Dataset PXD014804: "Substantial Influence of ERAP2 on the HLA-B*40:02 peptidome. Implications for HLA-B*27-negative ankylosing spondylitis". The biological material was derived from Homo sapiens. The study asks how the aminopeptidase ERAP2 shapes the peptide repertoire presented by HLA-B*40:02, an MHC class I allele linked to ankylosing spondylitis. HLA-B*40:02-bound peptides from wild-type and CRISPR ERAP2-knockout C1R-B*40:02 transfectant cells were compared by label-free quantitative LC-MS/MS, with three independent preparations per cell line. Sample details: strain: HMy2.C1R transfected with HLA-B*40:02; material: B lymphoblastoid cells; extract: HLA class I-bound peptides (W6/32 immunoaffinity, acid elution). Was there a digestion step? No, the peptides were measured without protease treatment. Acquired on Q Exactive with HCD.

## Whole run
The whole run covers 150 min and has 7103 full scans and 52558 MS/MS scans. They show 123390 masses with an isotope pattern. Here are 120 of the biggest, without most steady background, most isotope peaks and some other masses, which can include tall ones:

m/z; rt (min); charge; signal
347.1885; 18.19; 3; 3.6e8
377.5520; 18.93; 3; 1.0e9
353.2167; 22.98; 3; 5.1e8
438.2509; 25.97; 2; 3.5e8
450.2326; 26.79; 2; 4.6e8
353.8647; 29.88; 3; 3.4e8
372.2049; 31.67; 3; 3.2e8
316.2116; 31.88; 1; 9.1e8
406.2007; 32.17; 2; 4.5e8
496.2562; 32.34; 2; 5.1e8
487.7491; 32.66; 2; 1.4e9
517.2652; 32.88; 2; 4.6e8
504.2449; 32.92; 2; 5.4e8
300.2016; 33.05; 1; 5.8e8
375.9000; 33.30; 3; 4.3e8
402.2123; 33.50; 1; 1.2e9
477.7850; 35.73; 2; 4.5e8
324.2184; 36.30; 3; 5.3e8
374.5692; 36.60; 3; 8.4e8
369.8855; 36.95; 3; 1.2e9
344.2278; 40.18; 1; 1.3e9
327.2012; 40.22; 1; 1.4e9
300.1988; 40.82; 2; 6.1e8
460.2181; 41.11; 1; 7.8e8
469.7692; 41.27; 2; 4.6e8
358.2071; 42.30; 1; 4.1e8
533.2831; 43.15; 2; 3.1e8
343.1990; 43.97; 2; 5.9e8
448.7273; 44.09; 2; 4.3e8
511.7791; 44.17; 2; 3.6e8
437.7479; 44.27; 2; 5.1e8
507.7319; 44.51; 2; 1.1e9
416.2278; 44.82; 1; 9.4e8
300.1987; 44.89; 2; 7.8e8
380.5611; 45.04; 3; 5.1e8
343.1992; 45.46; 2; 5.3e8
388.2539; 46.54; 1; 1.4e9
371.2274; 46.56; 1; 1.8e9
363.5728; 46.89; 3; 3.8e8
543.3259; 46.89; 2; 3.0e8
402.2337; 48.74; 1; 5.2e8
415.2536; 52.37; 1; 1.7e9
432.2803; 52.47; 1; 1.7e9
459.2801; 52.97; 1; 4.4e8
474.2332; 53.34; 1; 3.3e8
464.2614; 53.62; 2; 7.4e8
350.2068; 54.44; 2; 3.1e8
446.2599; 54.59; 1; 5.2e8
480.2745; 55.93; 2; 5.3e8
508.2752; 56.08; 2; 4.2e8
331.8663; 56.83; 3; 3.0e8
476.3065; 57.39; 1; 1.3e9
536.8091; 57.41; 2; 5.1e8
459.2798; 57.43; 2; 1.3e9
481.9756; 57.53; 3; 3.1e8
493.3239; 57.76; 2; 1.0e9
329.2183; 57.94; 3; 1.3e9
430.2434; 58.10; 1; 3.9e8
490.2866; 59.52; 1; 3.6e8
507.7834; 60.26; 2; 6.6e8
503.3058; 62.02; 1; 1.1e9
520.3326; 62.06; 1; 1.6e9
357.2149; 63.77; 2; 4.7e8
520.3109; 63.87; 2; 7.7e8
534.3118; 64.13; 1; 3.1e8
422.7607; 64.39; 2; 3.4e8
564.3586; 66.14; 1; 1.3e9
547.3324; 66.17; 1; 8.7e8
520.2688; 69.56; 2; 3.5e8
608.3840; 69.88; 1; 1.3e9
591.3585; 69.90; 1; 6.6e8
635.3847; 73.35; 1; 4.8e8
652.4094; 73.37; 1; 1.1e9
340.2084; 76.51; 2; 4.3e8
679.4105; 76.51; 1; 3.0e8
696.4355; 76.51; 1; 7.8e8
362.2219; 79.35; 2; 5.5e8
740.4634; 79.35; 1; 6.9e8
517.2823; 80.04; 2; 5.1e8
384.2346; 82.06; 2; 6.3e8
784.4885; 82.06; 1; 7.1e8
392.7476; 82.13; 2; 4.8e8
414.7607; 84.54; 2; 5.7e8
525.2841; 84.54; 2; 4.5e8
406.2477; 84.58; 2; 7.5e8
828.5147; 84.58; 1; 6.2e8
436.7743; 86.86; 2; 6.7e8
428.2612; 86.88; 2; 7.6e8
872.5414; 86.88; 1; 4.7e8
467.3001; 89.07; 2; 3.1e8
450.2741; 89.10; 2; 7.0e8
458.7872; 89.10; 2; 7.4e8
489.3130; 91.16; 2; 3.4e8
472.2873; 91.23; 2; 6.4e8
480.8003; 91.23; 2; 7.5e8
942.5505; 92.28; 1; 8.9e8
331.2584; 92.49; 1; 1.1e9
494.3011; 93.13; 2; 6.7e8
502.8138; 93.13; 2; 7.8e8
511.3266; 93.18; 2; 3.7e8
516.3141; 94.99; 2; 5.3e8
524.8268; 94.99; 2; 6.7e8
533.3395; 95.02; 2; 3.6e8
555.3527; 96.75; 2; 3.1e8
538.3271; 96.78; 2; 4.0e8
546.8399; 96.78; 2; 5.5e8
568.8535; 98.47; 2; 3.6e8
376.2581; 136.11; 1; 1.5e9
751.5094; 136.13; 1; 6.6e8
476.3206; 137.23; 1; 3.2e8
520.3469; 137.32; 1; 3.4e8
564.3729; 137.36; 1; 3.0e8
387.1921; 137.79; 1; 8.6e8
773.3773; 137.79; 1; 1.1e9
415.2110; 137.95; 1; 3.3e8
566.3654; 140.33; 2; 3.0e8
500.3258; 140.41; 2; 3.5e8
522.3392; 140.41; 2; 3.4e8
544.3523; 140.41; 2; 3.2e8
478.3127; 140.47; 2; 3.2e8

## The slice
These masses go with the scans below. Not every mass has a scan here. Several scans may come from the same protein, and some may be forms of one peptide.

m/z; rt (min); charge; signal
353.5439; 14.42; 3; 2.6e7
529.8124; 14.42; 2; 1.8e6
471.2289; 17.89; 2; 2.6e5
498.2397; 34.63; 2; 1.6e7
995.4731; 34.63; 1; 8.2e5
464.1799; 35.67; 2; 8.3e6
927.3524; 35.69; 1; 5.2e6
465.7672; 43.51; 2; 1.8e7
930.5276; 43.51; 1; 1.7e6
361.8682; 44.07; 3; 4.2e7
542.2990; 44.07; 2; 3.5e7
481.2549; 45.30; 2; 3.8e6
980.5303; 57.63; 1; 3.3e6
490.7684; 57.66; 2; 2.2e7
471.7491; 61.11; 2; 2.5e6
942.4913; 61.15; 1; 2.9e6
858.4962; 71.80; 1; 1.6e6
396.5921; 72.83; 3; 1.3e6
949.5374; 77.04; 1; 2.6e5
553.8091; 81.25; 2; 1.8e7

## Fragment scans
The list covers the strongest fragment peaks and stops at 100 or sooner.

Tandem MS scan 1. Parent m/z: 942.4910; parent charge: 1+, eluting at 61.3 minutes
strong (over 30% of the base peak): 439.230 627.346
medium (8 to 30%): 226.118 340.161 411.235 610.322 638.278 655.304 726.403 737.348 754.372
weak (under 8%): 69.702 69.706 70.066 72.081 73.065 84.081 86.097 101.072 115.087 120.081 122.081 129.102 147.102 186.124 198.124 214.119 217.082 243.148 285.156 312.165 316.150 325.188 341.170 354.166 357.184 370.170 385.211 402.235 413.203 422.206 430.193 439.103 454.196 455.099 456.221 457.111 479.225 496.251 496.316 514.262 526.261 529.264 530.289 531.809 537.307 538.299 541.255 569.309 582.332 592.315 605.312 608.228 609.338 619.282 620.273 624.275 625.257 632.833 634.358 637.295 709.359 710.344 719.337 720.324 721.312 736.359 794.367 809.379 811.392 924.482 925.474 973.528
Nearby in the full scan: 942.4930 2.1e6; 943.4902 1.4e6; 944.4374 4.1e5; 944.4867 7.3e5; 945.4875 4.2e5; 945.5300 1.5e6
Annotated peaks:
70.066 → Imm-P
72.081 → Imm-V
86.097 → Imm-L/I
101.072 → Imm-Q
186.124 → internal-NV-CO
198.124 → internal-PQ-CO
214.119 → internal-NV
217.082 → b2
226.118 → internal-PQ
316.150 → b3
325.188 → internal-VPQ
340.161 → internal-PQN
385.211 → y4-NH3
402.235 → y4
413.203 → b4
439.230 → internal-VPQN
496.251 → internal-PQNVG
530.289 → y5
541.255 → b5
610.322 → y6-NH3
627.346 → y6
637.295 → b6-H2O
638.278 → b6-NH3
655.304 → b6
736.359 → b7-H2O
737.348 → b7-NH3
754.372 → b7
794.367 → b8-NH3
811.392 → b8
924.482 → precursor-H2O
Proposed peptide: SEVPQNVGL
Match confidence: 99%

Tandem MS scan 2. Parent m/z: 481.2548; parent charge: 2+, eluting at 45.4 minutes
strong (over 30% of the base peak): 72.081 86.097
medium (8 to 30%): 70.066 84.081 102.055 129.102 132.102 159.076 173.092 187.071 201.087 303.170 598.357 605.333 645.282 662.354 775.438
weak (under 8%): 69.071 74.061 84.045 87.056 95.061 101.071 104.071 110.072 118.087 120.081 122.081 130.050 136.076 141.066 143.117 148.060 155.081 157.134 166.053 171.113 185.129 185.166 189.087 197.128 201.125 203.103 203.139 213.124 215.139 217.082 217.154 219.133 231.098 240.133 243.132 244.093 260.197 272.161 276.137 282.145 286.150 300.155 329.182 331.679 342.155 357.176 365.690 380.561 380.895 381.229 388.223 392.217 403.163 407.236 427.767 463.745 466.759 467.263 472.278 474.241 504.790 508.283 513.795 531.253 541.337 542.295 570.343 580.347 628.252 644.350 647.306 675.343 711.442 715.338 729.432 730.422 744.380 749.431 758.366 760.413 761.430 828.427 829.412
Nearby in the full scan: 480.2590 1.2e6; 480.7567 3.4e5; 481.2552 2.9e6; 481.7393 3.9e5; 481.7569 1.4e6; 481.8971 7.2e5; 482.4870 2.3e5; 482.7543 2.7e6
Annotated peaks:
70.066 → Imm-P
74.061 → Imm-T
84.045 → Imm-E-H2O
84.081 → Imm-K-NH3
86.097 → Imm-L/I
102.055 → Imm-E
132.102 → y1
143.117 → internal-LG-CO
155.081 → internal-GP
159.076 → a2
171.113 → internal-LG
187.071 → b2
215.139 → internal-EL-CO
243.132 → internal-EL
260.197 → y2
272.161 → a3
276.137 → internal-M[+15.9949]K
282.145 → b3-H2O
300.155 → b3
303.170 → y5(2+)
329.182 → a4
331.679 → y6(2+)
357.176 → b4
388.223 → y7(2+)
403.163 → internal-GPTM[+15.9949]
407.236 → y3
474.241 → internal-PTM[+15.9949]K
508.283 → y4
541.337 → y5-CH4SO
598.357 → y6-CH4SO
605.333 → y5
644.350 → y6-H2O
662.354 → y6
711.442 → y7-CH4SO
775.438 → y7
Proposed peptide: GELGPTM[+15.9949]KL
Match confidence: 99%

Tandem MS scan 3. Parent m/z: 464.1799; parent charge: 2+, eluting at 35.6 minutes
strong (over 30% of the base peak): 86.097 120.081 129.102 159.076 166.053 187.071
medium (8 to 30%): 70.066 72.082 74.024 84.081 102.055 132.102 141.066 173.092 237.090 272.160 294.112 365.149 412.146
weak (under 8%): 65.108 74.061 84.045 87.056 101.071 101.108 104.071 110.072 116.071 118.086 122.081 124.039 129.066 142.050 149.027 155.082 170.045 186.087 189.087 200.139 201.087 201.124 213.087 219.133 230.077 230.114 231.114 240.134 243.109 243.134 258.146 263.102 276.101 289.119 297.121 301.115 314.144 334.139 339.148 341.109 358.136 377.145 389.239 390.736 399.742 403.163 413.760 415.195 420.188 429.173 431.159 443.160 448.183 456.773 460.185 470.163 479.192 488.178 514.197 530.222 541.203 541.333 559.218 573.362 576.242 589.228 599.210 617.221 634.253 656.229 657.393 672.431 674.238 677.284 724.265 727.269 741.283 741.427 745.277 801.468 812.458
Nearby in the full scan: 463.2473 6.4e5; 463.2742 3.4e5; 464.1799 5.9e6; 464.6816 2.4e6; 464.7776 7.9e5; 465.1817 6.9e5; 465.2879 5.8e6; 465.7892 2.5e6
Annotated peaks:
84.045 → Imm-E-H2O
87.056 → Imm-N
101.071 → internal-AG-CO
102.055 → Imm-E
120.081 → Imm-F
129.066 → internal-AG
159.076 → a2
166.053 → y1
173.092 → y2-CH4SO
186.087 → internal-NA
187.071 → b2
230.077 → internal-DN
230.114 → y3-CH4SO
237.090 → y2
243.109 → internal-NAG
263.102 → internal-FD
276.101 → y3-H2O
294.112 → y3
301.115 → internal-DNA
314.144 → internal-NAGA
334.139 → b3
358.136 → internal-DNAG
365.149 → y4
377.145 → internal-FDN
415.195 → y5-CH4SO
431.159 → b4-H2O
448.183 → internal-FDNA
479.192 → y5
530.222 → y6-CH4SO
617.221 → b6-NH3
634.253 → b6
674.238 → b7-NH3
677.284 → y7-CH4SO
724.265 → y7-NH3
741.283 → y7
745.277 → b8-NH3
Proposed peptide: GEFDNAGAM[+15.9949]
Match confidence: 99%

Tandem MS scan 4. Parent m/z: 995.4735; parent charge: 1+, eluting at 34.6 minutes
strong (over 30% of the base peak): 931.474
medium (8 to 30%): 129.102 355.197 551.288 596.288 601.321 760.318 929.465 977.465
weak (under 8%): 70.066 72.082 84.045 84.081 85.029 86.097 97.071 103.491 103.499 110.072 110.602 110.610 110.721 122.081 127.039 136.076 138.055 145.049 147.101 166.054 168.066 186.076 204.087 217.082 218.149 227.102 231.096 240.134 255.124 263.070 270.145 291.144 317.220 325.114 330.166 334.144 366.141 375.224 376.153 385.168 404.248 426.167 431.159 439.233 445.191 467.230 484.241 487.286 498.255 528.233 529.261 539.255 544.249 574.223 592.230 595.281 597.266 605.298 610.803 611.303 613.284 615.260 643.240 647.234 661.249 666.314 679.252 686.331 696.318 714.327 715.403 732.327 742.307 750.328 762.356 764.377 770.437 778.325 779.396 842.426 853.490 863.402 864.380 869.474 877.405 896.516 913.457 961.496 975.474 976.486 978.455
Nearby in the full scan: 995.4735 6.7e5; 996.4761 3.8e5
Annotated peaks:
72.082 → Imm-V
84.045 → Imm-E-H2O
84.081 → Imm-K-NH3
86.097 → Imm-L/I
217.082 → b2
218.149 → y2
317.220 → y3
330.166 → b3
334.144 → internal-M[+15.9949]SV
376.153 → internal-IDM[+15.9949]
404.248 → y4
445.191 → b4
487.286 → y5-CH4SO
528.233 → b5-CH4SO
551.288 → y5
574.223 → b5-H2O
592.230 → b5
615.260 → b6-CH4SO
661.249 → b6-H2O
666.314 → y6
679.252 → b6
714.327 → b7-CH4SO
750.328 → a7
760.318 → b7-H2O
762.356 → y7-NH3
778.325 → b7
779.396 → y7
842.426 → b8-CH4SO
931.474 → precursor-CH4SO
977.465 → precursor-H2O
978.455 → precursor-NH3
Proposed peptide: SEIDM[+15.9949]SVKA
Match confidence: 99%

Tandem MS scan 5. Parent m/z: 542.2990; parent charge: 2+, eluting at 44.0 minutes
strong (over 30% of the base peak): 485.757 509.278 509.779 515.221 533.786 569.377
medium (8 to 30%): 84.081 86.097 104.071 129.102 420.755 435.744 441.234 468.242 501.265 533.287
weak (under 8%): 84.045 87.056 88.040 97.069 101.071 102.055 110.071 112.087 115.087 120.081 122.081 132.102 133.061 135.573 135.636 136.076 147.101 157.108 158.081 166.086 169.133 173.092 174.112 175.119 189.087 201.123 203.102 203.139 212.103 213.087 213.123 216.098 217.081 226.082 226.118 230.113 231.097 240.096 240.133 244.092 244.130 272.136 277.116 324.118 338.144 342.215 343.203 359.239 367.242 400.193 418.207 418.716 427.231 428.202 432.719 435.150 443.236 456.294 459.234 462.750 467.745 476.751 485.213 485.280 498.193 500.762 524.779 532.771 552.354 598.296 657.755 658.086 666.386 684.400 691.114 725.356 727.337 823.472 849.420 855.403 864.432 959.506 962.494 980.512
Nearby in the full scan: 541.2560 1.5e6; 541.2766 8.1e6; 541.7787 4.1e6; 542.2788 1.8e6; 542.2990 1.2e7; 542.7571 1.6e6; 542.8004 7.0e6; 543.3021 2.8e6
Annotated peaks:
84.045 → Imm-E-H2O
86.097 → Imm-L/I
87.056 → a1
88.040 → Imm-D
102.055 → Imm-E
112.087 → Imm-R-NH3
132.102 → y1
203.139 → y2
213.087 → internal-DP
216.098 → a2
226.082 → b2-H2O
244.092 → b2
272.136 → internal-RD
342.215 → y3-NH3
359.239 → y3
367.242 → internal-PIR
400.193 → b3
420.755 → y7(2+)
432.719 → b7-NH3(2+)
441.234 → b7(2+)
467.745 → b8-H2O(2+)
468.242 → b8-NH3(2+)
476.751 → b8(2+)
485.280 → y8(2+)
498.193 → b4-NH3
515.221 → b4
533.287 → precursor-H2O(2+)
533.786 → precursor-NH3(2+)
552.354 → y5-NH3
569.377 → y5
666.386 → y6-H2O
684.400 → y6
725.356 → b6
823.472 → y7-NH3
864.432 → b7-NH3
Proposed peptide: NERDPIRAL
Match confidence: 99%

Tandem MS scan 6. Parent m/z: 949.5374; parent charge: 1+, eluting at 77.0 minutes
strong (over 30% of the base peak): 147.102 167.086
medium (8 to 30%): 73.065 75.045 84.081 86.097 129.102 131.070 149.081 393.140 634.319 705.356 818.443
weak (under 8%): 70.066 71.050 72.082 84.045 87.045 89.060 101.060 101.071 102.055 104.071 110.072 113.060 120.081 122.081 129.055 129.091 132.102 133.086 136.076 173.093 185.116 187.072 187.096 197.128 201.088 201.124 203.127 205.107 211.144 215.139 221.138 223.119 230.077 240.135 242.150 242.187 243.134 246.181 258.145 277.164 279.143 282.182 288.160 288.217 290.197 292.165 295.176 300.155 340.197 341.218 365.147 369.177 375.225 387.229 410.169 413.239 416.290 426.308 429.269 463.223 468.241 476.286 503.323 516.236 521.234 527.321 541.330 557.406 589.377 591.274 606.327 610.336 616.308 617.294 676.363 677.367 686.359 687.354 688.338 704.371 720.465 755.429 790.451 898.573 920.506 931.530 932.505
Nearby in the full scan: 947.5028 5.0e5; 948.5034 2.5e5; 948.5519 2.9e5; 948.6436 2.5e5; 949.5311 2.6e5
Annotated peaks:
84.081 → Imm-K-NH3
86.097 → Imm-L/I
132.102 → y1
136.076 → Imm-Y
230.077 → b2
365.147 → a3
393.140 → b3
426.308 → internal-KIAL
476.286 → internal-YKIA
521.234 → b4
557.406 → y5
606.327 → a5
616.308 → b5-H2O
617.294 → b5-NH3
634.319 → b5
705.356 → b6
720.465 → y6
790.451 → a7
818.443 → b7
931.530 → precursor-H2O
932.505 → precursor-NH3
Proposed peptide: NDYKIALL
Match confidence: 98%

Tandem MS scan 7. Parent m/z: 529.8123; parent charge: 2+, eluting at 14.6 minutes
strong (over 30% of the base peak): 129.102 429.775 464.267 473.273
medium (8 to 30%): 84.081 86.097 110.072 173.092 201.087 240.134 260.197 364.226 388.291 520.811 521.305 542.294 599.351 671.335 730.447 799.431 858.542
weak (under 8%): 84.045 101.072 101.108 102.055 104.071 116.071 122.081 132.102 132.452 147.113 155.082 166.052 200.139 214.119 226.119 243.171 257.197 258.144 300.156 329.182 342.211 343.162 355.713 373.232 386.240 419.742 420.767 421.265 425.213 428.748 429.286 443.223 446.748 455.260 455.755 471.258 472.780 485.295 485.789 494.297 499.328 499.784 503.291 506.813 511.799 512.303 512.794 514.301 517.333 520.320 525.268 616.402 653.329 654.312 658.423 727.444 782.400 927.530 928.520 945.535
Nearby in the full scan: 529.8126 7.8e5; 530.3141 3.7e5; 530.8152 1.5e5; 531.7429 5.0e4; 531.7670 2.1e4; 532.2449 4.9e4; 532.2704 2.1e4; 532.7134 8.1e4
Annotated peaks:
84.045 → Imm-E-H2O
84.081 → Imm-K-NH3
86.097 → Imm-L/I
101.108 → Imm-K
102.055 → Imm-E
132.102 → y1
173.092 → a2
201.087 → b2
214.119 → internal-NV
240.134 → internal-EK-H2O
243.171 → y2-NH3
257.197 → internal-KK
258.144 → internal-EK
260.197 → y2
329.182 → b3
342.211 → internal-KNV
343.162 → internal-NVE
386.240 → internal-EKK
388.291 → y3
420.767 → y7-H2O(2+)
421.265 → y7-NH3(2+)
425.213 → b4-H2O
429.775 → y7(2+)
443.223 → b4
455.260 → b8-H2O(2+)
455.755 → b8-NH3(2+)
464.267 → b8(2+)
471.258 → internal-EKNV
485.295 → y8-H2O(2+)
494.297 → y8(2+)
499.328 → y4-H2O
514.301 → a5
517.333 → y4
520.811 → precursor-H2O(2+)
521.305 → precursor-NH3(2+)
525.268 → b5-NH3
542.294 → b5
616.402 → y5
653.329 → b6-H2O
654.312 → b6-NH3
671.335 → b6
730.447 → y6
782.400 → b7-NH3
799.431 → b7
858.542 → y7
927.530 → b8
Proposed peptide: AEKNVEKKI
Match confidence: 99%

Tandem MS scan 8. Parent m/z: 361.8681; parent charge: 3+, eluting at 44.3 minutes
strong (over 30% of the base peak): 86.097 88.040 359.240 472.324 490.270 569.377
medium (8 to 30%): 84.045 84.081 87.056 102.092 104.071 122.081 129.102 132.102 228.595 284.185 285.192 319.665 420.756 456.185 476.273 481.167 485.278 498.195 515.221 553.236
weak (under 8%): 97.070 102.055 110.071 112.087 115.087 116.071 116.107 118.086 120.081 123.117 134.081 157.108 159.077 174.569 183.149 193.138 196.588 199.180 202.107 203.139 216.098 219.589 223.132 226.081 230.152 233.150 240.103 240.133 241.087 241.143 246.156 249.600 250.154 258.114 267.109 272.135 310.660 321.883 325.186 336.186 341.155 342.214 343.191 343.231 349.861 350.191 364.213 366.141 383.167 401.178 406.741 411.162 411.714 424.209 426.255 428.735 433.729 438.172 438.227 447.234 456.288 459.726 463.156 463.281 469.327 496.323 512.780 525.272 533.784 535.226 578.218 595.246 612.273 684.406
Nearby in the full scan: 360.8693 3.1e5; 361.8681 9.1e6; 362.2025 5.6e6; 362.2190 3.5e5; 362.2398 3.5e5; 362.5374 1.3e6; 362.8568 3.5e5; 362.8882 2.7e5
The same neutral mass as scan 5, at another charge and at about the same time. The peaks in common include scan 5's b4, y1, y2, y3, y5, y6, y7(2+) and y8(2+).
Annotated peaks:
84.045 → Imm-E-H2O
86.097 → Imm-L/I
87.056 → a1
88.040 → Imm-D
102.055 → Imm-E
112.087 → Imm-R-NH3
132.102 → y1
203.139 → y2
216.098 → a2
226.081 → b2-H2O
249.600 → b4-NH3(2+)
258.114 → b4(2+)
272.135 → internal-RD
285.192 → y5(2+)
342.214 → y3-NH3
359.240 → y3
383.167 → b3-NH3
401.178 → internal-ERD
420.756 → y7(2+)
472.324 → y4
476.273 → y8-H2O(2+)
485.278 → y8(2+)
498.195 → b4-NH3
515.221 → b4
569.377 → y5
595.246 → b5-NH3
612.273 → b5
684.406 → y6
Proposed peptide: NERDPIRAL
Match confidence: 99%

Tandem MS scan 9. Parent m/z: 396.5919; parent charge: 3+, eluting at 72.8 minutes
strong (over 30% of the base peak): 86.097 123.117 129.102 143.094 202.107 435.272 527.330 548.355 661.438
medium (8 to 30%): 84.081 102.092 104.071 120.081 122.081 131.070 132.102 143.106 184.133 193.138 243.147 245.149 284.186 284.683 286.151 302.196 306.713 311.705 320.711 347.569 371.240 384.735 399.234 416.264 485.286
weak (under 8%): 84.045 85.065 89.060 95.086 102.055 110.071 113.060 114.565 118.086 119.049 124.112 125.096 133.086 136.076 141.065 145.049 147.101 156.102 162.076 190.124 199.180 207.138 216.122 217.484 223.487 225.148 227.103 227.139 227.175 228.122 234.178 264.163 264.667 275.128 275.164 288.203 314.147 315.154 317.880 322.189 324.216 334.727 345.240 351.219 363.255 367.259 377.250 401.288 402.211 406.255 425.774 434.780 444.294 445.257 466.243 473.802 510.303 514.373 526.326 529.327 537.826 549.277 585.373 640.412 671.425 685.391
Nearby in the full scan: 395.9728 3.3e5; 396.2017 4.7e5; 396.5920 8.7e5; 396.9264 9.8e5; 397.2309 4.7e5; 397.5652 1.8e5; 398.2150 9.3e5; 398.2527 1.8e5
Annotated peaks:
84.045 → Imm-E-H2O
84.081 → Imm-K-NH3
86.097 → Imm-L/I
102.055 → Imm-E
120.081 → Imm-F
286.151 → b2
311.705 → b5-H2O(2+)
320.711 → b5(2+)
322.189 → y2
371.240 → a3
377.250 → b6(2+)
399.234 → b3
435.272 → y3
510.303 → b4-NH3
527.330 → b4
548.355 → y4
640.412 → b5
661.438 → y5
Proposed peptide: REIKILLRF
Match confidence: 99%

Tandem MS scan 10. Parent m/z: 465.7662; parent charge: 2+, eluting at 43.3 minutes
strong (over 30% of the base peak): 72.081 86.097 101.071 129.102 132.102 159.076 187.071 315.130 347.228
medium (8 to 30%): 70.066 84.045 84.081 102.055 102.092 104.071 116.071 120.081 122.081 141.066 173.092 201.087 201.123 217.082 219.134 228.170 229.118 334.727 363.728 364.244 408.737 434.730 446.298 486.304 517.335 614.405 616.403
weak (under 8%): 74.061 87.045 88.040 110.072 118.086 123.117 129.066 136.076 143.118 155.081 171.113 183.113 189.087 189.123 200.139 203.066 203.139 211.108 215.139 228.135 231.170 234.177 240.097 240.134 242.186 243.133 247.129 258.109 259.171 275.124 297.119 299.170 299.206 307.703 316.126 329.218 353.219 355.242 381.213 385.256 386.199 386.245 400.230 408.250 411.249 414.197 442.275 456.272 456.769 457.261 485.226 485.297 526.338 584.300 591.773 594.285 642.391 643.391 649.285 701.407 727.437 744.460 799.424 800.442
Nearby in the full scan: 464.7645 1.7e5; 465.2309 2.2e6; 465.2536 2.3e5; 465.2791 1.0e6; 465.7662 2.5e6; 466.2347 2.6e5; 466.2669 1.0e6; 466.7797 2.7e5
Annotated peaks:
72.081 → Imm-V
84.045 → Imm-E-H2O
84.081 → Imm-K-NH3
86.097 → Imm-L/I
101.071 → Imm-Q
102.055 → Imm-E
132.102 → y1
143.118 → internal-VA-CO
159.076 → a2
171.113 → internal-VA
187.071 → b2
200.139 → internal-QV-CO
201.123 → y2-H2O
215.139 → y4-NH3(2+)
219.134 → y2
228.135 → internal-QV
228.170 → internal-VK
240.097 → internal-EQ-H2O
258.109 → internal-EQ
259.171 → y5(2+)
297.119 → b3-H2O
299.170 → internal-QVA
299.206 → internal-AVK
315.130 → b3
329.218 → y3-H2O
347.228 → y3
363.728 → y7-H2O(2+)
414.197 → b4
446.298 → y4
517.335 → y5
584.300 → b6
616.403 → y6
727.437 → y7-NH3
744.460 → y7
799.424 → b8
Proposed peptide: GEQVAVKSL
Match confidence: 99%

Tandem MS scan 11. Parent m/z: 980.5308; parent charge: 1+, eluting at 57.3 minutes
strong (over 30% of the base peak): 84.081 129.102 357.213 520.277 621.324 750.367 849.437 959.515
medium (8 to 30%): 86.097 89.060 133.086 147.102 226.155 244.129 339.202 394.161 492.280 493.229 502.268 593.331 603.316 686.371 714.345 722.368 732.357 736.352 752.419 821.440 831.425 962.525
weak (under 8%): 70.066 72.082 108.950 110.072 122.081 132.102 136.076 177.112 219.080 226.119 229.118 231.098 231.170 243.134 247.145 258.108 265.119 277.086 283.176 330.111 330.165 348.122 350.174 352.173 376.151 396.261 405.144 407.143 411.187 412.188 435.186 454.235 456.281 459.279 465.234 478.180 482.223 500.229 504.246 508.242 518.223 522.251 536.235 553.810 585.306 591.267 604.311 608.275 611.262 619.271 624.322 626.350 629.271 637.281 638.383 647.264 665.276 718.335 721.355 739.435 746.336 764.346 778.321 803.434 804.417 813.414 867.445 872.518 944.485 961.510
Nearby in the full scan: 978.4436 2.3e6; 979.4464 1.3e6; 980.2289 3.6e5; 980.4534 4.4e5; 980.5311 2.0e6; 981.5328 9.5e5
Annotated peaks:
72.082 → Imm-V
84.081 → Imm-K-NH3
86.097 → Imm-L/I
132.102 → y1
136.076 → Imm-Y
229.118 → b2
231.098 → internal-TE
231.170 → y2
244.129 → internal-DK
265.119 → internal-YT
330.165 → internal-TEV
357.213 → b3
376.151 → internal-YTE-H2O
394.161 → internal-YTE
492.280 → a4
493.229 → internal-YTEV
502.268 → b4-H2O
508.242 → internal-DKYT
520.277 → b4
593.331 → a5
603.316 → b5-H2O
621.324 → b5
624.322 → y5
722.368 → a6
732.357 → b6-H2O
750.367 → b6
752.419 → y6
821.440 → a7
831.425 → b7-H2O
849.437 → b7
867.445 → y7
962.525 → precursor-H2O
Proposed peptide: IDKYTEVL
Match confidence: 99%

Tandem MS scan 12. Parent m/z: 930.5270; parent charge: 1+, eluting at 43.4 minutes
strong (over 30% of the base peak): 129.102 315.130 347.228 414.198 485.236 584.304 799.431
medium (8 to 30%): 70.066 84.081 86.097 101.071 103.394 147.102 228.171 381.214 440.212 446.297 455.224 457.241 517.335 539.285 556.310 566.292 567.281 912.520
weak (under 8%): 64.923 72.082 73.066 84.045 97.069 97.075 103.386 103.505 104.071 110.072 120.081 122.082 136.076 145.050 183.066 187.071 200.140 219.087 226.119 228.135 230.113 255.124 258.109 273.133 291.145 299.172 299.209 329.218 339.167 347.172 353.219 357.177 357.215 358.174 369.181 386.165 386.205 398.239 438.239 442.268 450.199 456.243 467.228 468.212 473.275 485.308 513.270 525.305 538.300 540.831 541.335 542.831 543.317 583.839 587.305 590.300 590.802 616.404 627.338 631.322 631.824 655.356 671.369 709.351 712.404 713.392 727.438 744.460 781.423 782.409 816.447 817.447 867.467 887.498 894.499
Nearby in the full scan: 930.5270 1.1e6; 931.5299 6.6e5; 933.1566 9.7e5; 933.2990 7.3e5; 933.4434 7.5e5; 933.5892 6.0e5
Same neutral mass as scan 10, in a different charge state and at about the same time. Shared peaks include scan 10's b4, b6, b8, y3, y4, y5, y6 and y7.
Annotated peaks:
72.082 → Imm-V
84.045 → Imm-E-H2O
84.081 → Imm-K-NH3
86.097 → Imm-L/I
101.071 → Imm-Q
187.071 → b2
200.140 → internal-QV-CO
228.135 → internal-QV
228.171 → internal-VK
230.113 → internal-EQ-CO
258.109 → internal-EQ
299.172 → internal-QVA
299.209 → internal-AVK
315.130 → b3
329.218 → y3-H2O
339.167 → internal-EQV-H2O
347.228 → y3
357.177 → internal-EQV
386.205 → a4
398.239 → internal-QVAV
414.198 → b4
446.297 → y4
457.241 → a5
467.228 → b5-H2O
468.212 → b5-NH3
485.236 → b5
517.335 → y5
556.310 → a6
566.292 → b6-H2O
567.281 → b6-NH3
584.304 → b6
616.404 → y6
712.404 → b7
727.438 → y7-NH3
744.460 → y7
781.423 → b8-H2O
782.409 → b8-NH3
799.431 → b8
912.520 → precursor-H2O
Proposed peptide: GEQVAVKSL
Match confidence: 99%

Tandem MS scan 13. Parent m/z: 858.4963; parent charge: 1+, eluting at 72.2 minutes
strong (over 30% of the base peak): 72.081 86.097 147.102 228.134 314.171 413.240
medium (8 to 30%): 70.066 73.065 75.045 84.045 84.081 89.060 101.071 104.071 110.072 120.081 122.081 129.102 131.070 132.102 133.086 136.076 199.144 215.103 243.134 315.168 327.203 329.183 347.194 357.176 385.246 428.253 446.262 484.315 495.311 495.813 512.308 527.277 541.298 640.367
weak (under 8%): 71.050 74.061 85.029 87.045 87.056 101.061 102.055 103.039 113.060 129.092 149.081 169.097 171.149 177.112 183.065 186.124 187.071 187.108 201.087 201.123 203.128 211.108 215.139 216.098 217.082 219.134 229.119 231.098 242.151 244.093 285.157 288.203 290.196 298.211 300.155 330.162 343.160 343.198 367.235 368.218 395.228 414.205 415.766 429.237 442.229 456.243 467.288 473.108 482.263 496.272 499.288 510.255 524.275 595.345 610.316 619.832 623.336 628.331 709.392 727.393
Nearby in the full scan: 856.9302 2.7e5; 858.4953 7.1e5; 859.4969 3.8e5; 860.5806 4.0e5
Annotated peaks:
72.081 → Imm-V
84.045 → Imm-Q-NH3
86.097 → Imm-L/I
101.071 → Imm-Q
132.102 → y1
187.108 → a2
201.123 → y2-H2O
215.103 → b2
219.134 → y2
298.211 → internal-VVV
314.171 → b3
315.168 → internal-VQS
327.203 → internal-VVQ
329.183 → y3-H2O
347.194 → y3
385.246 → a4
395.228 → b4-H2O
413.240 → b4
428.253 → y4-H2O
429.237 → y4-NH3
446.262 → y4
484.315 → a5
512.308 → b5
623.336 → b6-NH3
640.367 → b6
709.392 → b7-H2O
727.393 → b7
Proposed peptide: VDVVVQSL
Match confidence: 99%

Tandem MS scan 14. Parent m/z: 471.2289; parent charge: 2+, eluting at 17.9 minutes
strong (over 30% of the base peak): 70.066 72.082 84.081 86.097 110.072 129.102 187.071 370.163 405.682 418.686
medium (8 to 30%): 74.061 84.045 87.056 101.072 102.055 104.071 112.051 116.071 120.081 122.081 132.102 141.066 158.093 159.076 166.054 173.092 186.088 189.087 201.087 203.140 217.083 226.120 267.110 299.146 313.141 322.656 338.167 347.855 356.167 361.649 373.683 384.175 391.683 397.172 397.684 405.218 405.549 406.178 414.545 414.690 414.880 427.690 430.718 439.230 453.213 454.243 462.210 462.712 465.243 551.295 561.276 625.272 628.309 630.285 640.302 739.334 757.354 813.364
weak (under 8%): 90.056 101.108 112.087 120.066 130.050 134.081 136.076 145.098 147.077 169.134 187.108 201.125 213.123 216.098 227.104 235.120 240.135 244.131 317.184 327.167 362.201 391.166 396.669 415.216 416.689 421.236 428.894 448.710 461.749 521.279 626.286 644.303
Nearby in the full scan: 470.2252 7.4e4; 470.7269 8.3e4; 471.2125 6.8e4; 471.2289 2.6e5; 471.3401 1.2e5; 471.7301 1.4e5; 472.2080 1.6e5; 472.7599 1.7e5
Annotated peaks:
70.066 → Imm-P
84.081 → Imm-K-NH3
86.097 → Imm-L/I
87.056 → Imm-N
101.108 → a1
110.072 → Imm-H
132.102 → y1
203.140 → y2
226.120 → b2-H2O
227.104 → b2-NH3
244.131 → b2
313.141 → b5(2+)
317.184 → y3
327.167 → b3-CH4SO
361.649 → b6-NH3(2+)
370.163 → b6(2+)
391.166 → b3
396.669 → b7-H2O(2+)
397.172 → b7-NH3(2+)
405.682 → b7(2+)
439.230 → precursor-CH4SO(2+)
454.243 → y4
462.712 → precursor-NH3(2+)
551.295 → y5
625.272 → b5
739.334 → b6
813.364 → y7
Proposed peptide: KDM[+15.9949]PHNAL
Match confidence: 99%

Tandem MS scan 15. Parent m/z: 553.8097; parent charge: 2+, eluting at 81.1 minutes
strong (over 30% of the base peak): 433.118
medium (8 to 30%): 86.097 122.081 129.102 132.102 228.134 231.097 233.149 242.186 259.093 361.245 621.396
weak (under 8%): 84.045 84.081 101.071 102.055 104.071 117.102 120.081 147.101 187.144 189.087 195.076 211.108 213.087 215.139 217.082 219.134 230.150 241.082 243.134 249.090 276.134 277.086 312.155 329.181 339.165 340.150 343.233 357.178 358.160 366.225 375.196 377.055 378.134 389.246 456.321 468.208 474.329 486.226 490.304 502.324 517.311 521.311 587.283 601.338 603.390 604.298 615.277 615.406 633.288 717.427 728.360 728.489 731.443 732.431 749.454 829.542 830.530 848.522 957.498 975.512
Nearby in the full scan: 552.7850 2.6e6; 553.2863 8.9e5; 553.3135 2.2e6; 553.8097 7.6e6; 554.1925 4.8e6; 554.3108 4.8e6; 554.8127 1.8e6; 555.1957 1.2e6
Annotated peaks:
84.045 → Imm-E-H2O
84.081 → Imm-K-NH3
86.097 → Imm-L/I
101.071 → Imm-Q
102.055 → a1
120.081 → Imm-F
132.102 → y1
215.139 → y2-H2O
228.134 → internal-VQ
230.150 → internal-KT
231.097 → a2
233.149 → y2
241.082 → b2-H2O
242.186 → internal-LK
259.093 → b2
276.134 → internal-QF
339.165 → internal-EVQ-H2O
340.150 → b3-H2O
343.233 → y3-H2O
357.178 → internal-EVQ
358.160 → b3
361.245 → y3
366.225 → y6-H2O(2+)
456.321 → y4-H2O
468.208 → b4-H2O
474.329 → y4
490.304 → internal-FLKT
517.311 → internal-QFLK
603.390 → y5-H2O
615.277 → b5-H2O
621.396 → y5
633.288 → b5
728.360 → b6-H2O
731.443 → y6-H2O
732.431 → y6-NH3
749.454 → y6
848.522 → y7
957.498 → b8-H2O
975.512 → b8
Proposed peptide: EEVQFLKTL
Match confidence: 99%

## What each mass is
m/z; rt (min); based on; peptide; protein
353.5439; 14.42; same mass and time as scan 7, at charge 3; AEKNVEKKI; RPL13A
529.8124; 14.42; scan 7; AEKNVEKKI; RPL13A
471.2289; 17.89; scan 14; KDM[+15.9949]PHNAL; PTK2B
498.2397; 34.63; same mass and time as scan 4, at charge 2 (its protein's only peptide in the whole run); SEIDM[+15.9949]SVKA; SLC20A1 (rests on one peptide)
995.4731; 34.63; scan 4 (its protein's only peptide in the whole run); SEIDM[+15.9949]SVKA; SLC20A1 (rests on one peptide)
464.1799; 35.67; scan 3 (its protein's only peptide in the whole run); GEFDNAGAM[+15.9949]; PPP1CA (or a close relative) (rests on one peptide)
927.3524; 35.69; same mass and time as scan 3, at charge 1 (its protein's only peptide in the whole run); GEFDNAGAM[+15.9949]; PPP1CA (or a close relative) (rests on one peptide)
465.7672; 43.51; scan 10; GEQVAVKSL; JAK1
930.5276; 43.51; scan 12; GEQVAVKSL; JAK1
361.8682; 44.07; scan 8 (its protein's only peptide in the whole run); NERDPIRAL; HERC5 (rests on one peptide)
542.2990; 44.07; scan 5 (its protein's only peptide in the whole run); NERDPIRAL; HERC5 (rests on one peptide)
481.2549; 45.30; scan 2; GELGPTM[+15.9949]KL; ACSBG1
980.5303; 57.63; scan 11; IDKYTEVL; RPL13A
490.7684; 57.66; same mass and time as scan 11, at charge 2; IDKYTEVL; RPL13A
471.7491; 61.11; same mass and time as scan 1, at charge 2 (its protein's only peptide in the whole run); SEVPQNVGL; EPG5 (rests on one peptide)
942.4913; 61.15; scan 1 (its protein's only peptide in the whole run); SEVPQNVGL; EPG5 (rests on one peptide)
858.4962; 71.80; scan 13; VDVVVQSL; AARS1
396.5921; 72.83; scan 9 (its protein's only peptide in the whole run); REIKILLRF; MAPK1 (rests on one peptide)
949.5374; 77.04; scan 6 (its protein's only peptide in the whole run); NDYKIALL; MED23 (rests on one peptide)
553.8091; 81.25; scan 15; EEVQFLKTL; AARS1

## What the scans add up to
- Scans 7 and 11: 2 peptides of Large ribosomal subunit protein uL13 (RPL13A, P40429). These scans cover residues 181-196 of its 203 residues.
- Scans 13 and 15: 2 peptides of Alanine--tRNA ligase, cytoplasmic (AARS1, P49588). These scans cover residues 350-357 and 378-386 of its 968 residues.